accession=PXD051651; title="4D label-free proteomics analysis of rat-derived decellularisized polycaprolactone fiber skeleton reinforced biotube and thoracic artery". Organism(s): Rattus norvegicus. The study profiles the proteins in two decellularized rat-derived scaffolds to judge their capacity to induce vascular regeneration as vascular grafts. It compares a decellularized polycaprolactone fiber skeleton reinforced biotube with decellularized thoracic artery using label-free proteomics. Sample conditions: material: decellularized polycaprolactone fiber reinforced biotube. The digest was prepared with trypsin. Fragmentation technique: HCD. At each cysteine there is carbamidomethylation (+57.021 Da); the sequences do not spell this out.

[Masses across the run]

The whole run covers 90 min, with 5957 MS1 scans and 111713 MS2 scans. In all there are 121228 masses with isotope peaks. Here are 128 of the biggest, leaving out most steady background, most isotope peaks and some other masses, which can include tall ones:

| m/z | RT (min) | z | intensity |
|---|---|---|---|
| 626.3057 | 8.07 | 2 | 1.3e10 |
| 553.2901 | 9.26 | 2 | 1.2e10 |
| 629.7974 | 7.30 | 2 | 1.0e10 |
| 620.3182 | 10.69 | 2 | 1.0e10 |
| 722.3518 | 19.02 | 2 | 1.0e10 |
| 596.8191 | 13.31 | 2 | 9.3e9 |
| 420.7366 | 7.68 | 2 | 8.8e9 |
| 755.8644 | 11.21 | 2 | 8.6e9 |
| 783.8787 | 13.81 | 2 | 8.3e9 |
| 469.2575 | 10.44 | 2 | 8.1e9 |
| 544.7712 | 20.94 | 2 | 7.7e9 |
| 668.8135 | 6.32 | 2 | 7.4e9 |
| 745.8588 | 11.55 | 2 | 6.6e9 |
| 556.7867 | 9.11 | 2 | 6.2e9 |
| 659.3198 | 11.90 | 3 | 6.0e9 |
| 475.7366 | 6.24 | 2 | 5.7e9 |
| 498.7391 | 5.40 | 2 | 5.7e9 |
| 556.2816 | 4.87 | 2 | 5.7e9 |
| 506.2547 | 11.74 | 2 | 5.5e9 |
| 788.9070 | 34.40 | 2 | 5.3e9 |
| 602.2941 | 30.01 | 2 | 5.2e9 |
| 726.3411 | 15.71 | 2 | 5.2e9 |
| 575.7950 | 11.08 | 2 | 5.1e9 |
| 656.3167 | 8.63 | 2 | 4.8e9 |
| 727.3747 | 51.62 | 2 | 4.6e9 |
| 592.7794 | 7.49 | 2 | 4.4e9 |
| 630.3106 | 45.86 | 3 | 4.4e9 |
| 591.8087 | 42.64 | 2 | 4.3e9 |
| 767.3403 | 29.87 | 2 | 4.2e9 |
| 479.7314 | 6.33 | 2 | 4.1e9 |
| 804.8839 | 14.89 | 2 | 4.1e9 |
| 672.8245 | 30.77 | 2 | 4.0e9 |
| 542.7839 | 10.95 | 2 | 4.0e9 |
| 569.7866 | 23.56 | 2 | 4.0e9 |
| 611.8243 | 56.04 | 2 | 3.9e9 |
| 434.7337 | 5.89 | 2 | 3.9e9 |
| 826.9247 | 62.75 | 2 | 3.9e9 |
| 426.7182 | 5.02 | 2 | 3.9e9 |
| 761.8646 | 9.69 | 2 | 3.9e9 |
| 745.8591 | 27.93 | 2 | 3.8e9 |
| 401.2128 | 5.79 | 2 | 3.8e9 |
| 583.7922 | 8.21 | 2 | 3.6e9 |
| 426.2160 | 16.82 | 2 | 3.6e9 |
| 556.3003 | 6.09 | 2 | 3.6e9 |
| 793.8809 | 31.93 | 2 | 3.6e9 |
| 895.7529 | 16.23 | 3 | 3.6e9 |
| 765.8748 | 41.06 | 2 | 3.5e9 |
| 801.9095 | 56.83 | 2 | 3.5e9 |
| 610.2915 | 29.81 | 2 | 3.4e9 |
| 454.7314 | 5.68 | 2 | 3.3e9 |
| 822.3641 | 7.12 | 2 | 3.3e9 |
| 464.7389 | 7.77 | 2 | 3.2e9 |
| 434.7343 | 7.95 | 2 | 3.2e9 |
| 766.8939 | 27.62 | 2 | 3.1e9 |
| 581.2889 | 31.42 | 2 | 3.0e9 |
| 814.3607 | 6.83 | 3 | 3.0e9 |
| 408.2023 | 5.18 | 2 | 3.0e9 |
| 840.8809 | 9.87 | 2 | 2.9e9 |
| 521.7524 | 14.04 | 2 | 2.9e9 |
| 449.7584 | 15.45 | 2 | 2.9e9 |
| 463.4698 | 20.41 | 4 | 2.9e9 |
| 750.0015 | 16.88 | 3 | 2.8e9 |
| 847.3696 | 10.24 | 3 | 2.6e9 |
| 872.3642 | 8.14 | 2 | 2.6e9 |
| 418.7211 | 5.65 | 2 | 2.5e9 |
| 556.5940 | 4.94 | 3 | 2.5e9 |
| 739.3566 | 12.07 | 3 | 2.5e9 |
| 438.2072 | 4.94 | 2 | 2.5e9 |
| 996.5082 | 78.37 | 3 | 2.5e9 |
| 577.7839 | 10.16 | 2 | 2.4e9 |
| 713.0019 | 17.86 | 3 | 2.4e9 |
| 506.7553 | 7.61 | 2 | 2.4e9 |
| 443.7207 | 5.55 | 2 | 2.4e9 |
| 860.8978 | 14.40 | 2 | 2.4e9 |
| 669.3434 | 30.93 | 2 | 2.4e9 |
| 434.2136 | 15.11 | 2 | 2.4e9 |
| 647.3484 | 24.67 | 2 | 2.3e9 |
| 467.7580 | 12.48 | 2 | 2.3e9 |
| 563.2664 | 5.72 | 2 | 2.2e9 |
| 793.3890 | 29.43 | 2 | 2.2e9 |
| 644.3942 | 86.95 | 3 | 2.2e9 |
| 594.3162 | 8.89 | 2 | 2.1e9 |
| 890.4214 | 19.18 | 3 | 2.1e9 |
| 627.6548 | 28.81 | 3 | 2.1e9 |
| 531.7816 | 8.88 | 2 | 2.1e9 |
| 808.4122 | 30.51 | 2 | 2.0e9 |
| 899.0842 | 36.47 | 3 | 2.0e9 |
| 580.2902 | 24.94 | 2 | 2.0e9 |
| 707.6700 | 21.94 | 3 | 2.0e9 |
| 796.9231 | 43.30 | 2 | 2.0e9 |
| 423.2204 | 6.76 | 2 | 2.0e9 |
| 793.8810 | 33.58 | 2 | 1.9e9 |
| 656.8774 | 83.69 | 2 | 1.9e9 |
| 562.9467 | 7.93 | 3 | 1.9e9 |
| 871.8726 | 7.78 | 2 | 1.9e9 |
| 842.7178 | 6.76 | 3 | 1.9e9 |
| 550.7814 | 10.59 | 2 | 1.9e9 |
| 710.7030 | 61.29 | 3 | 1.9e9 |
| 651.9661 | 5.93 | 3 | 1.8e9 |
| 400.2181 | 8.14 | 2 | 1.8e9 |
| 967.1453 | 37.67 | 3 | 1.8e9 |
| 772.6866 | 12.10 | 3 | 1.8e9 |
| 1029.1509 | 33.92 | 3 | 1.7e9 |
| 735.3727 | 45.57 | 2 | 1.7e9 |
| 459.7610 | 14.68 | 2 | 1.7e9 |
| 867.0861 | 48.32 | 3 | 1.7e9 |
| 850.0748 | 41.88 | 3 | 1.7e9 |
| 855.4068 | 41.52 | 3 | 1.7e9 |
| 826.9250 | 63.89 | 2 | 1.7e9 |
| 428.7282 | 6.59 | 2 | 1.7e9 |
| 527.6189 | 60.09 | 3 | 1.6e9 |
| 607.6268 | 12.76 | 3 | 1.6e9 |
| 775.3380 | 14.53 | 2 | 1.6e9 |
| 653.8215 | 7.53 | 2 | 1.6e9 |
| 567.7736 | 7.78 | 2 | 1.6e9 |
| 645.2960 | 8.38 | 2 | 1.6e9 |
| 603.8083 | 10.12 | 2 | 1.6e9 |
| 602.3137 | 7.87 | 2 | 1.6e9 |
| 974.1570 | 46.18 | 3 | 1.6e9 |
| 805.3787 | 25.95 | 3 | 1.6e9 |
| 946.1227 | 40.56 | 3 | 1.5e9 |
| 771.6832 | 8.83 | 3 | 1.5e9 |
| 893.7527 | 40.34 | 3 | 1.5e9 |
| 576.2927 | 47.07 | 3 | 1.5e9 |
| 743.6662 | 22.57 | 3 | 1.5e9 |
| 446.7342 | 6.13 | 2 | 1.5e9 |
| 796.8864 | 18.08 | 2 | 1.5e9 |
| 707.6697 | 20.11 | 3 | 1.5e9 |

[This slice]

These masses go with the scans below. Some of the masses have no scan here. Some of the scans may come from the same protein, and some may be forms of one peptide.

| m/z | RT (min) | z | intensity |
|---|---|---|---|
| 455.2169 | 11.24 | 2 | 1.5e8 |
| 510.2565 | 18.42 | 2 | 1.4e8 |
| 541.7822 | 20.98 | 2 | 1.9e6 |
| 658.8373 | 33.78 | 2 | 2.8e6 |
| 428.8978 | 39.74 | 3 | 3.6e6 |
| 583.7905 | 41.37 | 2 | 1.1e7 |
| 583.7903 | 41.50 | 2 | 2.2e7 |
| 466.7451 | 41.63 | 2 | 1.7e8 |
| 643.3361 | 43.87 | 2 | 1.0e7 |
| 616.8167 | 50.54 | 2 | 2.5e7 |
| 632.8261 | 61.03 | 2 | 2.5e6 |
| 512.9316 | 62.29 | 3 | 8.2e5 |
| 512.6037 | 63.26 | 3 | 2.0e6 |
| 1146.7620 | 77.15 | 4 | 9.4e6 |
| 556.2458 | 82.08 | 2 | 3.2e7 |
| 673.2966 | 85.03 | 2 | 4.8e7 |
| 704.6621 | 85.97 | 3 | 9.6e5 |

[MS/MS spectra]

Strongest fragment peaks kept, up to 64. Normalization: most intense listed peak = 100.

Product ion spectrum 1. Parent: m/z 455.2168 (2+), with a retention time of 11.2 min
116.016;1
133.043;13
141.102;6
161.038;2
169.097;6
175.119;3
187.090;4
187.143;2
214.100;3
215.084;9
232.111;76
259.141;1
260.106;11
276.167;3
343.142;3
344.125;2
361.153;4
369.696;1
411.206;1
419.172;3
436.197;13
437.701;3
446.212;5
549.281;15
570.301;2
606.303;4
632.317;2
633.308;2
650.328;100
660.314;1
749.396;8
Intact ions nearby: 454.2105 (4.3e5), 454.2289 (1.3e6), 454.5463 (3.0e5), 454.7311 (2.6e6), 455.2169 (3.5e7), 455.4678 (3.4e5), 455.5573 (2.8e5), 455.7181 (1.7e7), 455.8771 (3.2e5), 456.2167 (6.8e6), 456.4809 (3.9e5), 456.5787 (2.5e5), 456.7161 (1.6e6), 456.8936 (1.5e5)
Assigned peaks:
175.119,y1
276.167,y2
436.197,y3
549.281,y4
650.328,y5
749.396,y6
260.106,b2
361.153,b3
259.141,y2-NH3
419.172,y3-NH3
632.317,y5-H2O
343.142,b3-H2O
133.043,a1
232.111,a2
446.212,precursor-H2O^2
Sequence: CVTLCTR [0.99]
Source protein: Bone marrow proteoglycan (Prg2, Q63189)

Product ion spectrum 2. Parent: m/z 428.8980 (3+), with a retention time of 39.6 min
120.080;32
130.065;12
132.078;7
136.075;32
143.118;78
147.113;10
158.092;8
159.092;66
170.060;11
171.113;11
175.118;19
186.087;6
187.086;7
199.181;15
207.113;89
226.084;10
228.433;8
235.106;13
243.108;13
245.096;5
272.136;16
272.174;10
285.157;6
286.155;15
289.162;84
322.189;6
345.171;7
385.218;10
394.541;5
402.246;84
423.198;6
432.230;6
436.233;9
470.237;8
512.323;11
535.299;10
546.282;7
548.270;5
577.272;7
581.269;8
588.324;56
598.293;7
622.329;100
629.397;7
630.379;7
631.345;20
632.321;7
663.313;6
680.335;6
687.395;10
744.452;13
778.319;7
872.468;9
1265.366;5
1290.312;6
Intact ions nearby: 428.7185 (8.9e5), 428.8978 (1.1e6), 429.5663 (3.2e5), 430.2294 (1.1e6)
Assigned peaks:
175.118,y1
289.162,y3
402.246,y4
588.324,y5
687.395,y6
872.468,y8
171.113,b2
285.157,b3
470.237,b5
598.293,b6
158.092,y1-NH3
272.136,y3-NH3
385.218,y4-NH3
286.155,y5-NH3^2
581.269,b6-NH3
680.335,b7-NH3
143.118,a2
186.087,internal-QG
243.108,internal-NQ
159.092,W immonium
Sequence: GINQGQVWIGGR [0.99]
Source protein: Bone marrow proteoglycan (Prg2, Q63189)

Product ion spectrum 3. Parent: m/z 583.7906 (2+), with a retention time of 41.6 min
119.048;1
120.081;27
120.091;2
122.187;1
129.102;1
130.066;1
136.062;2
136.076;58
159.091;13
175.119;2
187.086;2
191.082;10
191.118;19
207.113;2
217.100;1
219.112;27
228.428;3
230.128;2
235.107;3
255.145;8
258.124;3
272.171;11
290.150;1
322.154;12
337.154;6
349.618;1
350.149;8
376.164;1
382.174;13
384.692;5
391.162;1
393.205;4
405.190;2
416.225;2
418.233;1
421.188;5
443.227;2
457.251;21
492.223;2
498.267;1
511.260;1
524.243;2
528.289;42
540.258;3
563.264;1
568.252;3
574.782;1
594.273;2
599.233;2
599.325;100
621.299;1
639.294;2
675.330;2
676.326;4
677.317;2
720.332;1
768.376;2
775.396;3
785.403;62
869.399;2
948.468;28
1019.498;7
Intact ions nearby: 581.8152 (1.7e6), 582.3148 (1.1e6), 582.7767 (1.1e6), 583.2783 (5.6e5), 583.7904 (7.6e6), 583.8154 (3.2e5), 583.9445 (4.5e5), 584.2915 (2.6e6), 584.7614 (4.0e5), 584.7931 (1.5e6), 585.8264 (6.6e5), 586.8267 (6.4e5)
Assigned peaks:
175.119,y1
272.171,y2
457.251,y4
528.289,y5
599.325,y6
785.403,y7
393.205,y7^2
948.468,y8
1019.498,y9
219.112,b2
382.174,b3
568.252,b4
639.294,b5
255.145,y2-NH3
511.260,y5-NH3
768.376,y7-NH3
384.692,y7-NH3^2
191.118,a2
540.258,a4
574.782,precursor-H2O^2
207.113,internal-AY-CO
230.128,internal-WA-CO
235.107,internal-AY
258.124,internal-WA
322.154,internal-YW-CO
350.149,internal-YW
421.188,internal-AYW
492.223,internal-AYWA
120.081,F immonium
136.076,Y immonium
159.091,W immonium
Sequence: FAYWAAGQPR [0.99]
Source protein: Bone marrow proteoglycan (Prg2, Q63189)

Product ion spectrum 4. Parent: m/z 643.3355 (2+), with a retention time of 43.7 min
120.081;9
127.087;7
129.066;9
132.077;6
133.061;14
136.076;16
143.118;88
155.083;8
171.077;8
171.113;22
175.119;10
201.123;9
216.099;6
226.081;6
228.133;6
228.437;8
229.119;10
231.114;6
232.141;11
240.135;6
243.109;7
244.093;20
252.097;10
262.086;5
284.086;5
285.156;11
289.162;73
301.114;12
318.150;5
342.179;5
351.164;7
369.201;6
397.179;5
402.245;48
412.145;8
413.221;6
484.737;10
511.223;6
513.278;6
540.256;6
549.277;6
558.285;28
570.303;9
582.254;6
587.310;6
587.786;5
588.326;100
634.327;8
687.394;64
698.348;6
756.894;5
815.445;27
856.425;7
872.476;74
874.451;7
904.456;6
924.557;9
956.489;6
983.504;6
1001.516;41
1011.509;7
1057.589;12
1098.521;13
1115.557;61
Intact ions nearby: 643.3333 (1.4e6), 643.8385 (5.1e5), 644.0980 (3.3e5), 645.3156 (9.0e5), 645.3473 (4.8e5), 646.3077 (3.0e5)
Against scan 2, this peptide measures about 0.98 Da heavier. The peaks in common include that scan's b2, b3, y1, y3, y4, y5, y6 and y8.
Assigned peaks:
175.119,y1
232.141,y2
289.162,y3
402.245,y4
588.326,y5
687.394,y6
815.445,y7
872.476,y8
1001.516,y9
1115.557,y10
558.285,y10^2
171.113,b2
285.156,b3
698.348,b7
582.254,b6-NH3
143.118,a2
634.327,precursor-H2O^2
216.099,internal-NQ(+0.98)-CO
228.133,internal-IN
244.093,internal-NQ(+0.98)
301.114,internal-NQ(+0.98)G
Sequence: GINQ(+0.98)GQVWIGGR [0.98]
Source protein: Bone marrow proteoglycan (Prg2, Q63189)

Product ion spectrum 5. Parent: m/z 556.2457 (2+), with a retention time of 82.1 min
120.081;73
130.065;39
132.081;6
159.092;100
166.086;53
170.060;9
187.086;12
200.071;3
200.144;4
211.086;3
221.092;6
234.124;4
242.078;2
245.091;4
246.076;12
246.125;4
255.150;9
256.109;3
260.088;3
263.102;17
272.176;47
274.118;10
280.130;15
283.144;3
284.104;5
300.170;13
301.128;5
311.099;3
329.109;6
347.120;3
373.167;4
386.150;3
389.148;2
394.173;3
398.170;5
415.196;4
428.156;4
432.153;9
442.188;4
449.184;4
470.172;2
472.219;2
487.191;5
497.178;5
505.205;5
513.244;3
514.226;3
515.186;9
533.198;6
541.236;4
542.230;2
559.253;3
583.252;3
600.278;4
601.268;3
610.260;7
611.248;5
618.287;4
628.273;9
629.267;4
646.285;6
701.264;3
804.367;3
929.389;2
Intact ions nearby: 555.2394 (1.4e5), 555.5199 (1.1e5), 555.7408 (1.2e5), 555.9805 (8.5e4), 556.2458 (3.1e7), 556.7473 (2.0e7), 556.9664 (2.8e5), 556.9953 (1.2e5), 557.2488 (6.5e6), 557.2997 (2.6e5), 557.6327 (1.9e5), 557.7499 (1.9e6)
Assigned peaks:
166.086,y1
280.130,y2
300.170,b2
415.196,b3
472.219,b4
559.253,b5
646.285,b6
263.102,y2-NH3
449.184,y3-NH3
541.236,b5-H2O
628.273,b6-H2O
929.389,b8-NH3
272.176,a2
618.287,a6
242.078,internal-DGS-H2O
246.125,internal-SW-CO
256.109,internal-SW-H2O
260.088,internal-DGS
274.118,internal-SW
301.128,internal-WN
347.120,internal-DGSS
120.081,F immonium
159.092,W immonium
Sequence: WIDGSSWNF [0.99]
Source protein: Bone marrow proteoglycan (Prg2, Q63189)

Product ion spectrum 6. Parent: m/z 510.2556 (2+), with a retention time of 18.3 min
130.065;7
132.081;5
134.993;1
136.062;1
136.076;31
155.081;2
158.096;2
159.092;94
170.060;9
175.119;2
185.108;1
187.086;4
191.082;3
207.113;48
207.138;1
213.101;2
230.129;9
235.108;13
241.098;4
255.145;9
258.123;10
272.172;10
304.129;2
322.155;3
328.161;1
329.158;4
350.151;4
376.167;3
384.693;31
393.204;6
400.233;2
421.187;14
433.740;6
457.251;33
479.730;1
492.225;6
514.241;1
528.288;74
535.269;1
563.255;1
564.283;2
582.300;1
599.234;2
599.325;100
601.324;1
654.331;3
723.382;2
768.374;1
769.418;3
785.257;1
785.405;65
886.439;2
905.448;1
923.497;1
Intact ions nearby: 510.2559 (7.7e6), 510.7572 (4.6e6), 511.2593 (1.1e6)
Against scan 3, this peptide measures about 147.07 Da lighter. Recurring here: that scan's y1, y2, y4, y5, y6, y7 and y7^2. Moved by the same mass: scan 3's b3 to 235.108 (b2 here), b4 to 421.187 (b3 here), b5 to 492.225 (b4 here).
Assigned peaks:
175.119,y1
272.172,y2
400.233,y3
457.251,y4
528.288,y5
599.325,y6
785.405,y7
393.204,y7^2
235.108,b2
421.187,b3
492.225,b4
563.255,b5
255.145,y2-NH3
582.300,y6-NH3
768.374,y7-NH3
384.693,y7-NH3^2
207.113,a2
535.269,a5
230.129,internal-WA-CO
258.123,internal-WA
322.155,internal-YW-CO
328.161,internal-AAGQ
350.151,internal-YW
136.076,Y immonium
159.092,W immonium
Sequence: AYWAAGQPR [0.99]
Source protein: Bone marrow proteoglycan (Prg2, Q63189)

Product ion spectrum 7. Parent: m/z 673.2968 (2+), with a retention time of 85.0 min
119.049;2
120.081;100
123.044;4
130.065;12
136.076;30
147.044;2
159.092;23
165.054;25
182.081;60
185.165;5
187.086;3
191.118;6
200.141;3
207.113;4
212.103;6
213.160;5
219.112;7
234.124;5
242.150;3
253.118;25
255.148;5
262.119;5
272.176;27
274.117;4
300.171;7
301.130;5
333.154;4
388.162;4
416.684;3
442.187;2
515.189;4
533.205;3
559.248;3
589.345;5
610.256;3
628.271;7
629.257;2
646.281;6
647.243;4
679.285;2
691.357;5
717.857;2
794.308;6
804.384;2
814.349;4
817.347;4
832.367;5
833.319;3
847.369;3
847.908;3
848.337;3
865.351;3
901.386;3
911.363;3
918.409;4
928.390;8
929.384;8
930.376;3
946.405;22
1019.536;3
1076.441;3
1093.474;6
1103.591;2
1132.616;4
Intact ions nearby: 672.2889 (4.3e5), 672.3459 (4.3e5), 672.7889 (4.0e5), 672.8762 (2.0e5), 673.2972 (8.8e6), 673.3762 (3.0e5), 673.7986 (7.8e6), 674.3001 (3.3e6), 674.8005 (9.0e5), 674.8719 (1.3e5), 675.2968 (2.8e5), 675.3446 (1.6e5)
Against scan 5, the neutral mass is about 234.10 Da heavier. The peaks in common include that scan's b2, b5 and b6.
Assigned peaks:
182.081,y1
253.118,y2
300.171,b2
559.248,b5
646.281,b6
832.367,b7
946.405,b8
1093.474,b9
628.271,b6-H2O
814.349,b7-H2O
928.390,b8-H2O
929.384,b8-NH3
1076.441,b9-NH3
272.176,a2
918.409,a8
191.118,internal-FA-CO
219.112,internal-FA
234.124,internal-NF-CO
262.119,internal-NF
274.117,internal-SW
301.130,internal-WN
333.154,internal-NFA
388.162,internal-SWN
120.081,F immonium
136.076,Y immonium
159.092,W immonium
Sequence: WIDGSSWNFAY [0.99]
Source protein: Bone marrow proteoglycan (Prg2, Q63189)

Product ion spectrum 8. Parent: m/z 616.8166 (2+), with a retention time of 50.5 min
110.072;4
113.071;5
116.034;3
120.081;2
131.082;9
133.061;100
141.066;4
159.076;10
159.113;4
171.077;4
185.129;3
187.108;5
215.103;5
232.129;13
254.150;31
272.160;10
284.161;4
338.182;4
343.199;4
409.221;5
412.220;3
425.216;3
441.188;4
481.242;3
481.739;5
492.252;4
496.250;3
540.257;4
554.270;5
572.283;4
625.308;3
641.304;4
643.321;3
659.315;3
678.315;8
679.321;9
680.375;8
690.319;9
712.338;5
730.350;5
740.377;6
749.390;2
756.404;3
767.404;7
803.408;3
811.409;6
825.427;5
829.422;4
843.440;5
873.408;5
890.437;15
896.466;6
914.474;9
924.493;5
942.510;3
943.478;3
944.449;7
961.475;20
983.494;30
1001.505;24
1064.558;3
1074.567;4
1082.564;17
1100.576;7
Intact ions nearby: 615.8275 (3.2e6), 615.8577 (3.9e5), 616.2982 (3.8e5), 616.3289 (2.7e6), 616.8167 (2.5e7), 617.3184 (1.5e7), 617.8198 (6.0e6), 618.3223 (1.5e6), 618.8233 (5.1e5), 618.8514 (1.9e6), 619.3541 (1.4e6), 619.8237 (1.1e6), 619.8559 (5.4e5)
Assigned peaks:
133.061,y1
232.129,y2
690.319,y6
803.408,y7
890.437,y8
961.475,y9
481.242,y9^2
1074.567,y10
159.076,b2
272.160,b3
343.199,b4
680.375,b7
767.404,b8
914.474,b9
1001.505,b10
1100.576,b11
116.034,y1-NH3
215.103,y2-NH3
873.408,y8-NH3
944.449,y9-NH3
141.066,b2-H2O
254.150,b3-H2O
412.220,b5-H2O
749.390,b8-H2O
896.466,b9-H2O
983.494,b10-H2O
492.252,b10-H2O^2
1082.564,b11-H2O
131.082,a2
159.113,internal-SV-CO
185.129,internal-LA
187.108,internal-SV
338.182,internal-SIH
409.221,internal-ASIH
425.216,internal-SIHS
110.072,H immonium
120.081,F immonium
Sequence: GTLASIHSFSVN [0.99]
Source protein: Bone marrow proteoglycan (Prg2, Q63189)

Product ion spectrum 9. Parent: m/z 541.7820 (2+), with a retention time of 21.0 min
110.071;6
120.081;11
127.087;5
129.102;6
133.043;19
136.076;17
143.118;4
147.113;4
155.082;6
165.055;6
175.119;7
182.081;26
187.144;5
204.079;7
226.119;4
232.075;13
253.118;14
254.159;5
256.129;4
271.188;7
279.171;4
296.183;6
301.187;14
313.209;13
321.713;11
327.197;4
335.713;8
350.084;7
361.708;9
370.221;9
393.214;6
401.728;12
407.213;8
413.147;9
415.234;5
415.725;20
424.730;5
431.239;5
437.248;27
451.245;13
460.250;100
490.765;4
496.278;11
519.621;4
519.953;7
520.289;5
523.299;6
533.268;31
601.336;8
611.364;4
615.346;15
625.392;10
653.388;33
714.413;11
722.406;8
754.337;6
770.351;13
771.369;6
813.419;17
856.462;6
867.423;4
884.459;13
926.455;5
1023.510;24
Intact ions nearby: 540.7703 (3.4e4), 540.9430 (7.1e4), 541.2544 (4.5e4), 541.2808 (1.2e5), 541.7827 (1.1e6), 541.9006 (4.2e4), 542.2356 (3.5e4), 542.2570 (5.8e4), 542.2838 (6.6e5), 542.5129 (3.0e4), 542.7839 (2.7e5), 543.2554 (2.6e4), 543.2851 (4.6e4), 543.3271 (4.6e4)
Assigned peaks:
182.081,y1
253.118,y2
413.147,y3
770.351,y6
926.455,y7
313.209,b2
279.171,b4^2
335.713,b5^2
415.725,b6^2
451.245,b7^2
296.183,b2-NH3
653.388,b5-NH3
327.197,b5-NH3^2
813.419,b6-NH3
407.213,b6-NH3^2
884.459,b7-NH3
533.268,precursor-NH3^2
120.081,F immonium
133.043,C(cam) immonium
136.076,Y immonium
Sequence: RRPFICAY [0.99]
Source protein: Bone marrow proteoglycan (Prg2, Q63189)

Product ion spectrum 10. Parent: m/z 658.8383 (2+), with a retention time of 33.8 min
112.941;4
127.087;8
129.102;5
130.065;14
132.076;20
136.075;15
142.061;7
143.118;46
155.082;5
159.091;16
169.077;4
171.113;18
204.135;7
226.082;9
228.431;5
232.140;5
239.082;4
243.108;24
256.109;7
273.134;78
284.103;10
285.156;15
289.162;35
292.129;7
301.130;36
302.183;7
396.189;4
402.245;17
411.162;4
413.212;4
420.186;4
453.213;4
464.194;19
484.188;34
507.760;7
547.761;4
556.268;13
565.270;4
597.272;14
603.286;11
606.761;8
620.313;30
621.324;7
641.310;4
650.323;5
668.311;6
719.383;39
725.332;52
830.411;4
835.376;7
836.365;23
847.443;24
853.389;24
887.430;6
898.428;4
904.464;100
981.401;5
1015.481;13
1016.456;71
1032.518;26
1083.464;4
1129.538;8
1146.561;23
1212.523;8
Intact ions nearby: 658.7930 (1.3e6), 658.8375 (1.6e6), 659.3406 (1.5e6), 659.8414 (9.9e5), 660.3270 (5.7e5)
Against scan 2, the neutral mass is about 31.99 Da heavier. The peaks in common include that scan's b2, b3, y3 and y4. Shifted by that mass: scan 2's y5 to 620.313, y6 to 719.383, y8 to 904.464.
Assigned peaks:
232.140,y2
289.162,y3
402.245,y4
620.313,y5
719.383,y6
847.443,y7
904.464,y8
1032.518,y9
1146.561,y10
171.113,b2
285.156,b3
413.212,b4
603.286,y5-NH3
830.411,y7-NH3
887.430,y8-NH3
1129.538,y10-NH3
565.270,y10-NH3^2
396.189,b4-NH3
453.213,b5-NH3
143.118,a2
650.323,precursor-NH3^2
243.108,internal-NQ
159.091,W immonium
Sequence: GINQGQVW(+31.99)IGGR [0.90]
Source protein: Bone marrow proteoglycan (Prg2, Q63189)

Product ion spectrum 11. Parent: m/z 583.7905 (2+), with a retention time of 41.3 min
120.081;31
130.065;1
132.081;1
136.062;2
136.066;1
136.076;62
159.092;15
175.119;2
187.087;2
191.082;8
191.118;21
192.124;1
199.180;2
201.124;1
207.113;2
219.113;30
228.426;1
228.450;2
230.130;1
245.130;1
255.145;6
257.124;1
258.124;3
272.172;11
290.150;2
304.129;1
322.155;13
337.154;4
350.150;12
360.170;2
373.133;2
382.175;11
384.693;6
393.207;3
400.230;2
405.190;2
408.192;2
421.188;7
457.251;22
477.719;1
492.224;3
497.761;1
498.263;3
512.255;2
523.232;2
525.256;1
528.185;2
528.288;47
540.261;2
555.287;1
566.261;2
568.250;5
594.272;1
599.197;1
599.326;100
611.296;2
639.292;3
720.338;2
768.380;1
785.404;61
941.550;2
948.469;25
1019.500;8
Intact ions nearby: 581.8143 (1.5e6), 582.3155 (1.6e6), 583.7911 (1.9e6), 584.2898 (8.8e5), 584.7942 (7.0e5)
The same precursor as scan 3 and at about the same time. Shared peaks include scan 3's y2, y4, y5, y6, y7, y7^2, y8 and y9.
Assigned peaks:
175.119,y1
272.172,y2
400.230,y3
457.251,y4
528.288,y5
599.326,y6
785.404,y7
393.207,y7^2
948.469,y8
1019.500,y9
219.113,b2
382.175,b3
568.250,b4
639.292,b5
255.145,y2-NH3
768.380,y7-NH3
384.693,y7-NH3^2
191.118,a2
540.261,a4
611.296,a5
230.130,internal-WA-CO
257.124,internal-AGQ
258.124,internal-WA
322.155,internal-YW-CO
350.150,internal-YW
421.188,internal-AYW
492.224,internal-AYWA
120.081,F immonium
136.076,Y immonium
159.092,W immonium
Sequence: FAYWAAGQPR [0.99]
Source protein: Bone marrow proteoglycan (Prg2, Q63189)

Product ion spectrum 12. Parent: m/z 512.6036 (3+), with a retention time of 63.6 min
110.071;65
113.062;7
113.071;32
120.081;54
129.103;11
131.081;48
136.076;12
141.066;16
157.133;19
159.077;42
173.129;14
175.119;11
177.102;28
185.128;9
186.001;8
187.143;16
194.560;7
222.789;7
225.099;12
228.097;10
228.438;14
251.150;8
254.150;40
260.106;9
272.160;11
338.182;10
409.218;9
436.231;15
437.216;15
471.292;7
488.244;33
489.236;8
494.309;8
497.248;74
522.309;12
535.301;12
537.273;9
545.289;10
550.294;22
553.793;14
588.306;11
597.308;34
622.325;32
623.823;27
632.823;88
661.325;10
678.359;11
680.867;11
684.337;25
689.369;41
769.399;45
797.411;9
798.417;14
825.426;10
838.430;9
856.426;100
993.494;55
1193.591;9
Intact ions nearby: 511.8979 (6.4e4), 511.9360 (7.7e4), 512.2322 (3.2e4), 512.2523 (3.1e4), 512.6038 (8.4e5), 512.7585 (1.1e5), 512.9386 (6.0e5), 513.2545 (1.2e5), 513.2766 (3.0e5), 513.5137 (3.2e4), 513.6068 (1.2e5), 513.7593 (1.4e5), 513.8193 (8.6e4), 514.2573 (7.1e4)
Against scan 8, this peptide measures about 303.17 Da heavier. Shared peaks include scan 8's b2 and b3. Moved by the same mass, divided by the ion's charge: that scan's y1 to 436.231 (y3 here), y2 to 535.301 (y4 here), y6 to 993.494 (y8 here), y8 to 1193.591 (y10 here), y9^2 to 632.823 (y11^2 here).
Assigned peaks:
175.119,y1
436.231,y3
535.301,y4
622.325,y5
769.399,y6
856.426,y7
993.494,y8
497.248,y8^2
553.793,y9^2
1193.591,y10
597.308,y10^2
632.823,y11^2
689.369,y12^2
159.077,b2
272.160,b3
838.430,y7-H2O
488.244,y8-H2O^2
588.306,y10-H2O^2
623.823,y11-H2O^2
680.867,y12-NH3^2
141.066,b2-H2O
254.150,b3-H2O
131.081,a2
157.133,internal-LA-CO
185.128,internal-LA
225.099,internal-HS
251.150,internal-IH
338.182,internal-SIH
409.218,internal-ASIH
110.071,H immonium
120.081,F immonium
Sequence: GTLASIHSFSVNFR [0.99]
Source protein: Bone marrow proteoglycan (Prg2, Q63189)

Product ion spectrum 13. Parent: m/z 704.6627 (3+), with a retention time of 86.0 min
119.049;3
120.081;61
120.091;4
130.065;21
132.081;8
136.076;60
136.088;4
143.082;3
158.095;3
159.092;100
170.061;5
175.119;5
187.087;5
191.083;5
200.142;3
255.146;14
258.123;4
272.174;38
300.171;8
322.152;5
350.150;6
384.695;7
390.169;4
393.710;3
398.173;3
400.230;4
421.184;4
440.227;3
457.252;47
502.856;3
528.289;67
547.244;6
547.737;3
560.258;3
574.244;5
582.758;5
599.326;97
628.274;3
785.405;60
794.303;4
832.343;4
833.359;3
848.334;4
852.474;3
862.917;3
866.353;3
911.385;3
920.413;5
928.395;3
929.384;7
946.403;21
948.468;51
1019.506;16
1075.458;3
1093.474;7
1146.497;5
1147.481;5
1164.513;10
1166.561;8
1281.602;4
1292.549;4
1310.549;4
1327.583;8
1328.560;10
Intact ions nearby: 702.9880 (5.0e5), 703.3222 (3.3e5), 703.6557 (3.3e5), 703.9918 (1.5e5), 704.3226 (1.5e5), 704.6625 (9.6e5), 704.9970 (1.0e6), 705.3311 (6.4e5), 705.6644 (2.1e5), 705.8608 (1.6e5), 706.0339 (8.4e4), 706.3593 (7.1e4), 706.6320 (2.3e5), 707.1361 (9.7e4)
Compared with scan 7, the neutral mass is about 766.39 Da heavier. Recurring here: that scan's b2, b8 and b9. Shifted by that mass: scan 7's y1 to 948.468 (y8 here), y2 to 1019.506 (y9 here).
Assigned peaks:
175.119,y1
272.174,y2
400.230,y3
457.252,y4
528.289,y5
599.326,y6
785.405,y7
948.468,y8
1019.506,y9
300.171,b2
946.403,b8
1093.474,b9
1164.513,b10
1327.583,b11
255.146,y2-NH3
440.227,y4-NH3
384.695,y7-NH3^2
628.274,b6-H2O
928.395,b8-H2O
929.384,b8-NH3
1075.458,b9-H2O
1146.497,b10-H2O
1147.481,b10-NH3
1310.549,b11-NH3
143.082,internal-AA
258.123,internal-WA
322.152,internal-YW-CO
350.150,internal-YW
421.184,internal-AYW
120.081,F immonium
136.076,Y immonium
159.092,W immonium
Sequence: WIDGSSWNFAYWAAGQPR [0.99]
Source protein: Bone marrow proteoglycan (Prg2, Q63189)

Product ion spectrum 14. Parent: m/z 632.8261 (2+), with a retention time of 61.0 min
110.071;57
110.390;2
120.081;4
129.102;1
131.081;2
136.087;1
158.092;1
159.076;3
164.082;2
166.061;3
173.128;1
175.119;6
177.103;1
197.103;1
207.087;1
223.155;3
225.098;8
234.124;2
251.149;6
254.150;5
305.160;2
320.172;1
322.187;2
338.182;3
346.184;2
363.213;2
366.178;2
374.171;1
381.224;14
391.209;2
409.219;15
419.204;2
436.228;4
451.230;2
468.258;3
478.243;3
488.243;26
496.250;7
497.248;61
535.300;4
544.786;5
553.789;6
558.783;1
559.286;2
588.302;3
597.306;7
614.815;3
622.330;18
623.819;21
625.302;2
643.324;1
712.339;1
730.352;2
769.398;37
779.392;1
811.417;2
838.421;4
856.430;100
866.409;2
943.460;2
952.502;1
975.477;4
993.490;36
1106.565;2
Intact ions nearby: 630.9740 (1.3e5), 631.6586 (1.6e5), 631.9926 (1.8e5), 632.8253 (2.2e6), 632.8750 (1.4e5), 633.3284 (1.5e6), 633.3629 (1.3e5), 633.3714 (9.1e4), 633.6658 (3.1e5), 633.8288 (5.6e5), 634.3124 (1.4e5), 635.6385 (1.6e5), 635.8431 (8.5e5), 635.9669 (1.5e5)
Compared with scan 12, the neutral mass is about 271.15 Da lighter. The peaks in common include that scan's y4, y5, y6, y7, y8, y8^2, y9^2 and y10^2.
Assigned peaks:
175.119,y1
322.187,y2
436.228,y3
535.300,y4
622.330,y5
769.398,y6
856.430,y7
993.490,y8
497.248,y8^2
1106.565,y9
553.789,y9^2
597.306,y10^2
159.076,b2
409.219,b4
496.250,b5
643.324,b6
730.352,b7
943.460,b9
158.092,y1-NH3
305.160,y2-NH3
419.204,y3-NH3
838.421,y7-H2O
975.477,y8-H2O
488.243,y8-H2O^2
544.786,y9-H2O^2
588.302,y10-H2O^2
254.150,b3-H2O
391.209,b4-H2O
478.243,b5-H2O
712.339,b7-H2O
131.081,a2
381.224,a4
468.258,a5
623.819,precursor-H2O^2
197.103,internal-HS-CO
207.087,internal-HS-H2O
223.155,internal-IH-CO
225.098,internal-HS
251.149,internal-IH
320.172,internal-SIH-H2O
338.182,internal-SIH
110.071,H immonium
120.081,F immonium
Sequence: ASIHSFSVNFR [0.99]
Source protein: Bone marrow proteoglycan (Prg2, Q63189)

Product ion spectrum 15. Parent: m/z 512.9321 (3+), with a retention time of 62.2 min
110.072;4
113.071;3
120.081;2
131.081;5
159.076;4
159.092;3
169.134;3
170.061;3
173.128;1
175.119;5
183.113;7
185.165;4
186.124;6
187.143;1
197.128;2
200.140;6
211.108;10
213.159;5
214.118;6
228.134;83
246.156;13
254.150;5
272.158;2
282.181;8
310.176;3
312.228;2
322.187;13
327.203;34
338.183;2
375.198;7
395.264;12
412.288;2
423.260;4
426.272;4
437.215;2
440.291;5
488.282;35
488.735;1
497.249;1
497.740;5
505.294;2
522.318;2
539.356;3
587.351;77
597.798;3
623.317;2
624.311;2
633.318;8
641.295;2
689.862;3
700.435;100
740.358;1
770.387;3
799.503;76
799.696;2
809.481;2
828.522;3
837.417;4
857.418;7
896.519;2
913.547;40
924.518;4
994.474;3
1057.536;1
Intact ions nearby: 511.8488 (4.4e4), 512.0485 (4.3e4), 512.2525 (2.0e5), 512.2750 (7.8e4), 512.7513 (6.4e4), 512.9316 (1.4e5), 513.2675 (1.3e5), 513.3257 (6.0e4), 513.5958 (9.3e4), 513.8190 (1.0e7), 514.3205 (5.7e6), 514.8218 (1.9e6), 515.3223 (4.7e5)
Against scan 12, the neutral mass is about 0.99 Da heavier. The peaks in common include scan 12's b2, b3 and y1. Shifted by that mass: scan 12's y3 to 437.215, y5 to 623.317, y6 to 770.387, y7 to 857.418, y8 to 994.474.
Assigned peaks:
175.119,y1
322.187,y2
437.215,y3
623.317,y5
770.387,y6
857.418,y7
994.474,y8
497.740,y8^2
597.798,y10^2
633.318,y11^2
689.862,y12^2
159.076,b2
272.158,b3
488.735,y8-H2O^2
624.311,y11-H2O^2
254.150,b3-H2O
375.198,b8-H2O^2
131.081,a2
110.072,H immonium
120.081,F immonium
Sequence: GTLASIHSFSVN(+0.98)FR [0.90]
Source protein: Bone marrow proteoglycan (Prg2, Q63189)

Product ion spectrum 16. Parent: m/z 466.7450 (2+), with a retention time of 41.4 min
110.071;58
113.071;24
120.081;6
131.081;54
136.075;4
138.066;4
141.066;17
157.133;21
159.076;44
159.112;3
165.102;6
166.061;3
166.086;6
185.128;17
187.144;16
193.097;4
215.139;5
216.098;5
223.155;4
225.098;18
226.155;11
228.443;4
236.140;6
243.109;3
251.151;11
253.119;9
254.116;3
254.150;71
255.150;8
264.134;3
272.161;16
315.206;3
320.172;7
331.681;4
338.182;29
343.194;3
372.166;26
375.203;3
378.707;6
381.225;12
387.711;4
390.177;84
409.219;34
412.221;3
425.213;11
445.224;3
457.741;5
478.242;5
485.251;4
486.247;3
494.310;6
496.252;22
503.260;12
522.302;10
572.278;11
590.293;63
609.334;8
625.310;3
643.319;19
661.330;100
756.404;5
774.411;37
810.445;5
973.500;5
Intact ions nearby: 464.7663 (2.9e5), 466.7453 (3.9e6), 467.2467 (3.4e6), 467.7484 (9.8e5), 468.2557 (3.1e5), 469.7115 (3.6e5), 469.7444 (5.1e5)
Compared with scan 8, this peptide measures about 300.14 Da lighter. Shared peaks include that scan's b2, b3 and b4. Shifted by that mass: scan 8's y6 to 390.177 (y3 here), y7 to 503.260 (y4 here), y8 to 590.293 (y5 here), y9 to 661.330 (y6 here), y10 to 774.411 (y7 here).
Assigned peaks:
166.086,y1
253.119,y2
390.177,y3
503.260,y4
590.293,y5
661.330,y6
774.411,y7
387.711,y7^2
159.076,b2
272.161,b3
343.194,b4
372.166,y3-H2O
485.251,y4-H2O
572.278,y5-H2O
643.319,y6-H2O
756.404,y7-H2O
378.707,y7-H2O^2
141.066,b2-H2O
254.150,b3-H2O
412.221,b5-H2O
331.681,b7-H2O^2
375.203,b8-H2O^2
131.081,a2
457.741,precursor-H2O^2
157.133,internal-LA-CO
185.128,internal-LA
187.144,internal-TL-CO
215.139,internal-TL
223.155,internal-IH-CO
225.098,internal-HS
251.151,internal-IH
320.172,internal-SIH-H2O
338.182,internal-SIH
409.219,internal-ASIH
425.213,internal-SIHS
110.071,H immonium
120.081,F immonium
Sequence: GTLASIHSF [0.99]
Source protein: Bone marrow proteoglycan (Prg2, Q63189)

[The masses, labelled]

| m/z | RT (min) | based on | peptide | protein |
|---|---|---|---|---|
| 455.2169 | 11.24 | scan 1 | CVTLCTR | Prg2 |
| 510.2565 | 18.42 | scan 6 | AYWAAGQPR | Prg2 |
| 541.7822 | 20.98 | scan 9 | RRPFICAY | Prg2 |
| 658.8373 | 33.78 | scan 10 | GINQGQVW(+31.99)IGGR | Prg2 |
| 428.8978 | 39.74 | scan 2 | GINQGQVWIGGR | Prg2 |
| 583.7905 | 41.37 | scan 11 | FAYWAAGQPR | Prg2 |
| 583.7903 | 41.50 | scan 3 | FAYWAAGQPR | Prg2 |
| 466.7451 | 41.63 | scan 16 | GTLASIHSF | Prg2 |
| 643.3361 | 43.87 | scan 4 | GINQ(+0.98)GQVWIGGR | Prg2 |
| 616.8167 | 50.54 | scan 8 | GTLASIHSFSVN | Prg2 |
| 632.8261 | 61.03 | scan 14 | ASIHSFSVNFR | Prg2 |
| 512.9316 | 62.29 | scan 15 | GTLASIHSFSVN(+0.98)FR | Prg2 |
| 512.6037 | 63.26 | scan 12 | GTLASIHSFSVNFR | Prg2 |
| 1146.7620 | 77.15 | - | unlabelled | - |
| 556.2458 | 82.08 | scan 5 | WIDGSSWNF | Prg2 |
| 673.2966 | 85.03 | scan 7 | WIDGSSWNFAY | Prg2 |
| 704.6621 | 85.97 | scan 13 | WIDGSSWNFAYWAAGQPR | Prg2 |

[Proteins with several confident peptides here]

- Scans 1, 2, 3, 4, 5, 6, 7, 8, 9, 10, 11, 12, 13, 14, 15 and 16: 12 peptides of Bone marrow proteoglycan (Prg2, Q63189). These scans cover residues 136-149, 156-167, 179-196, 202-208 and 220-227 of its 227 residues.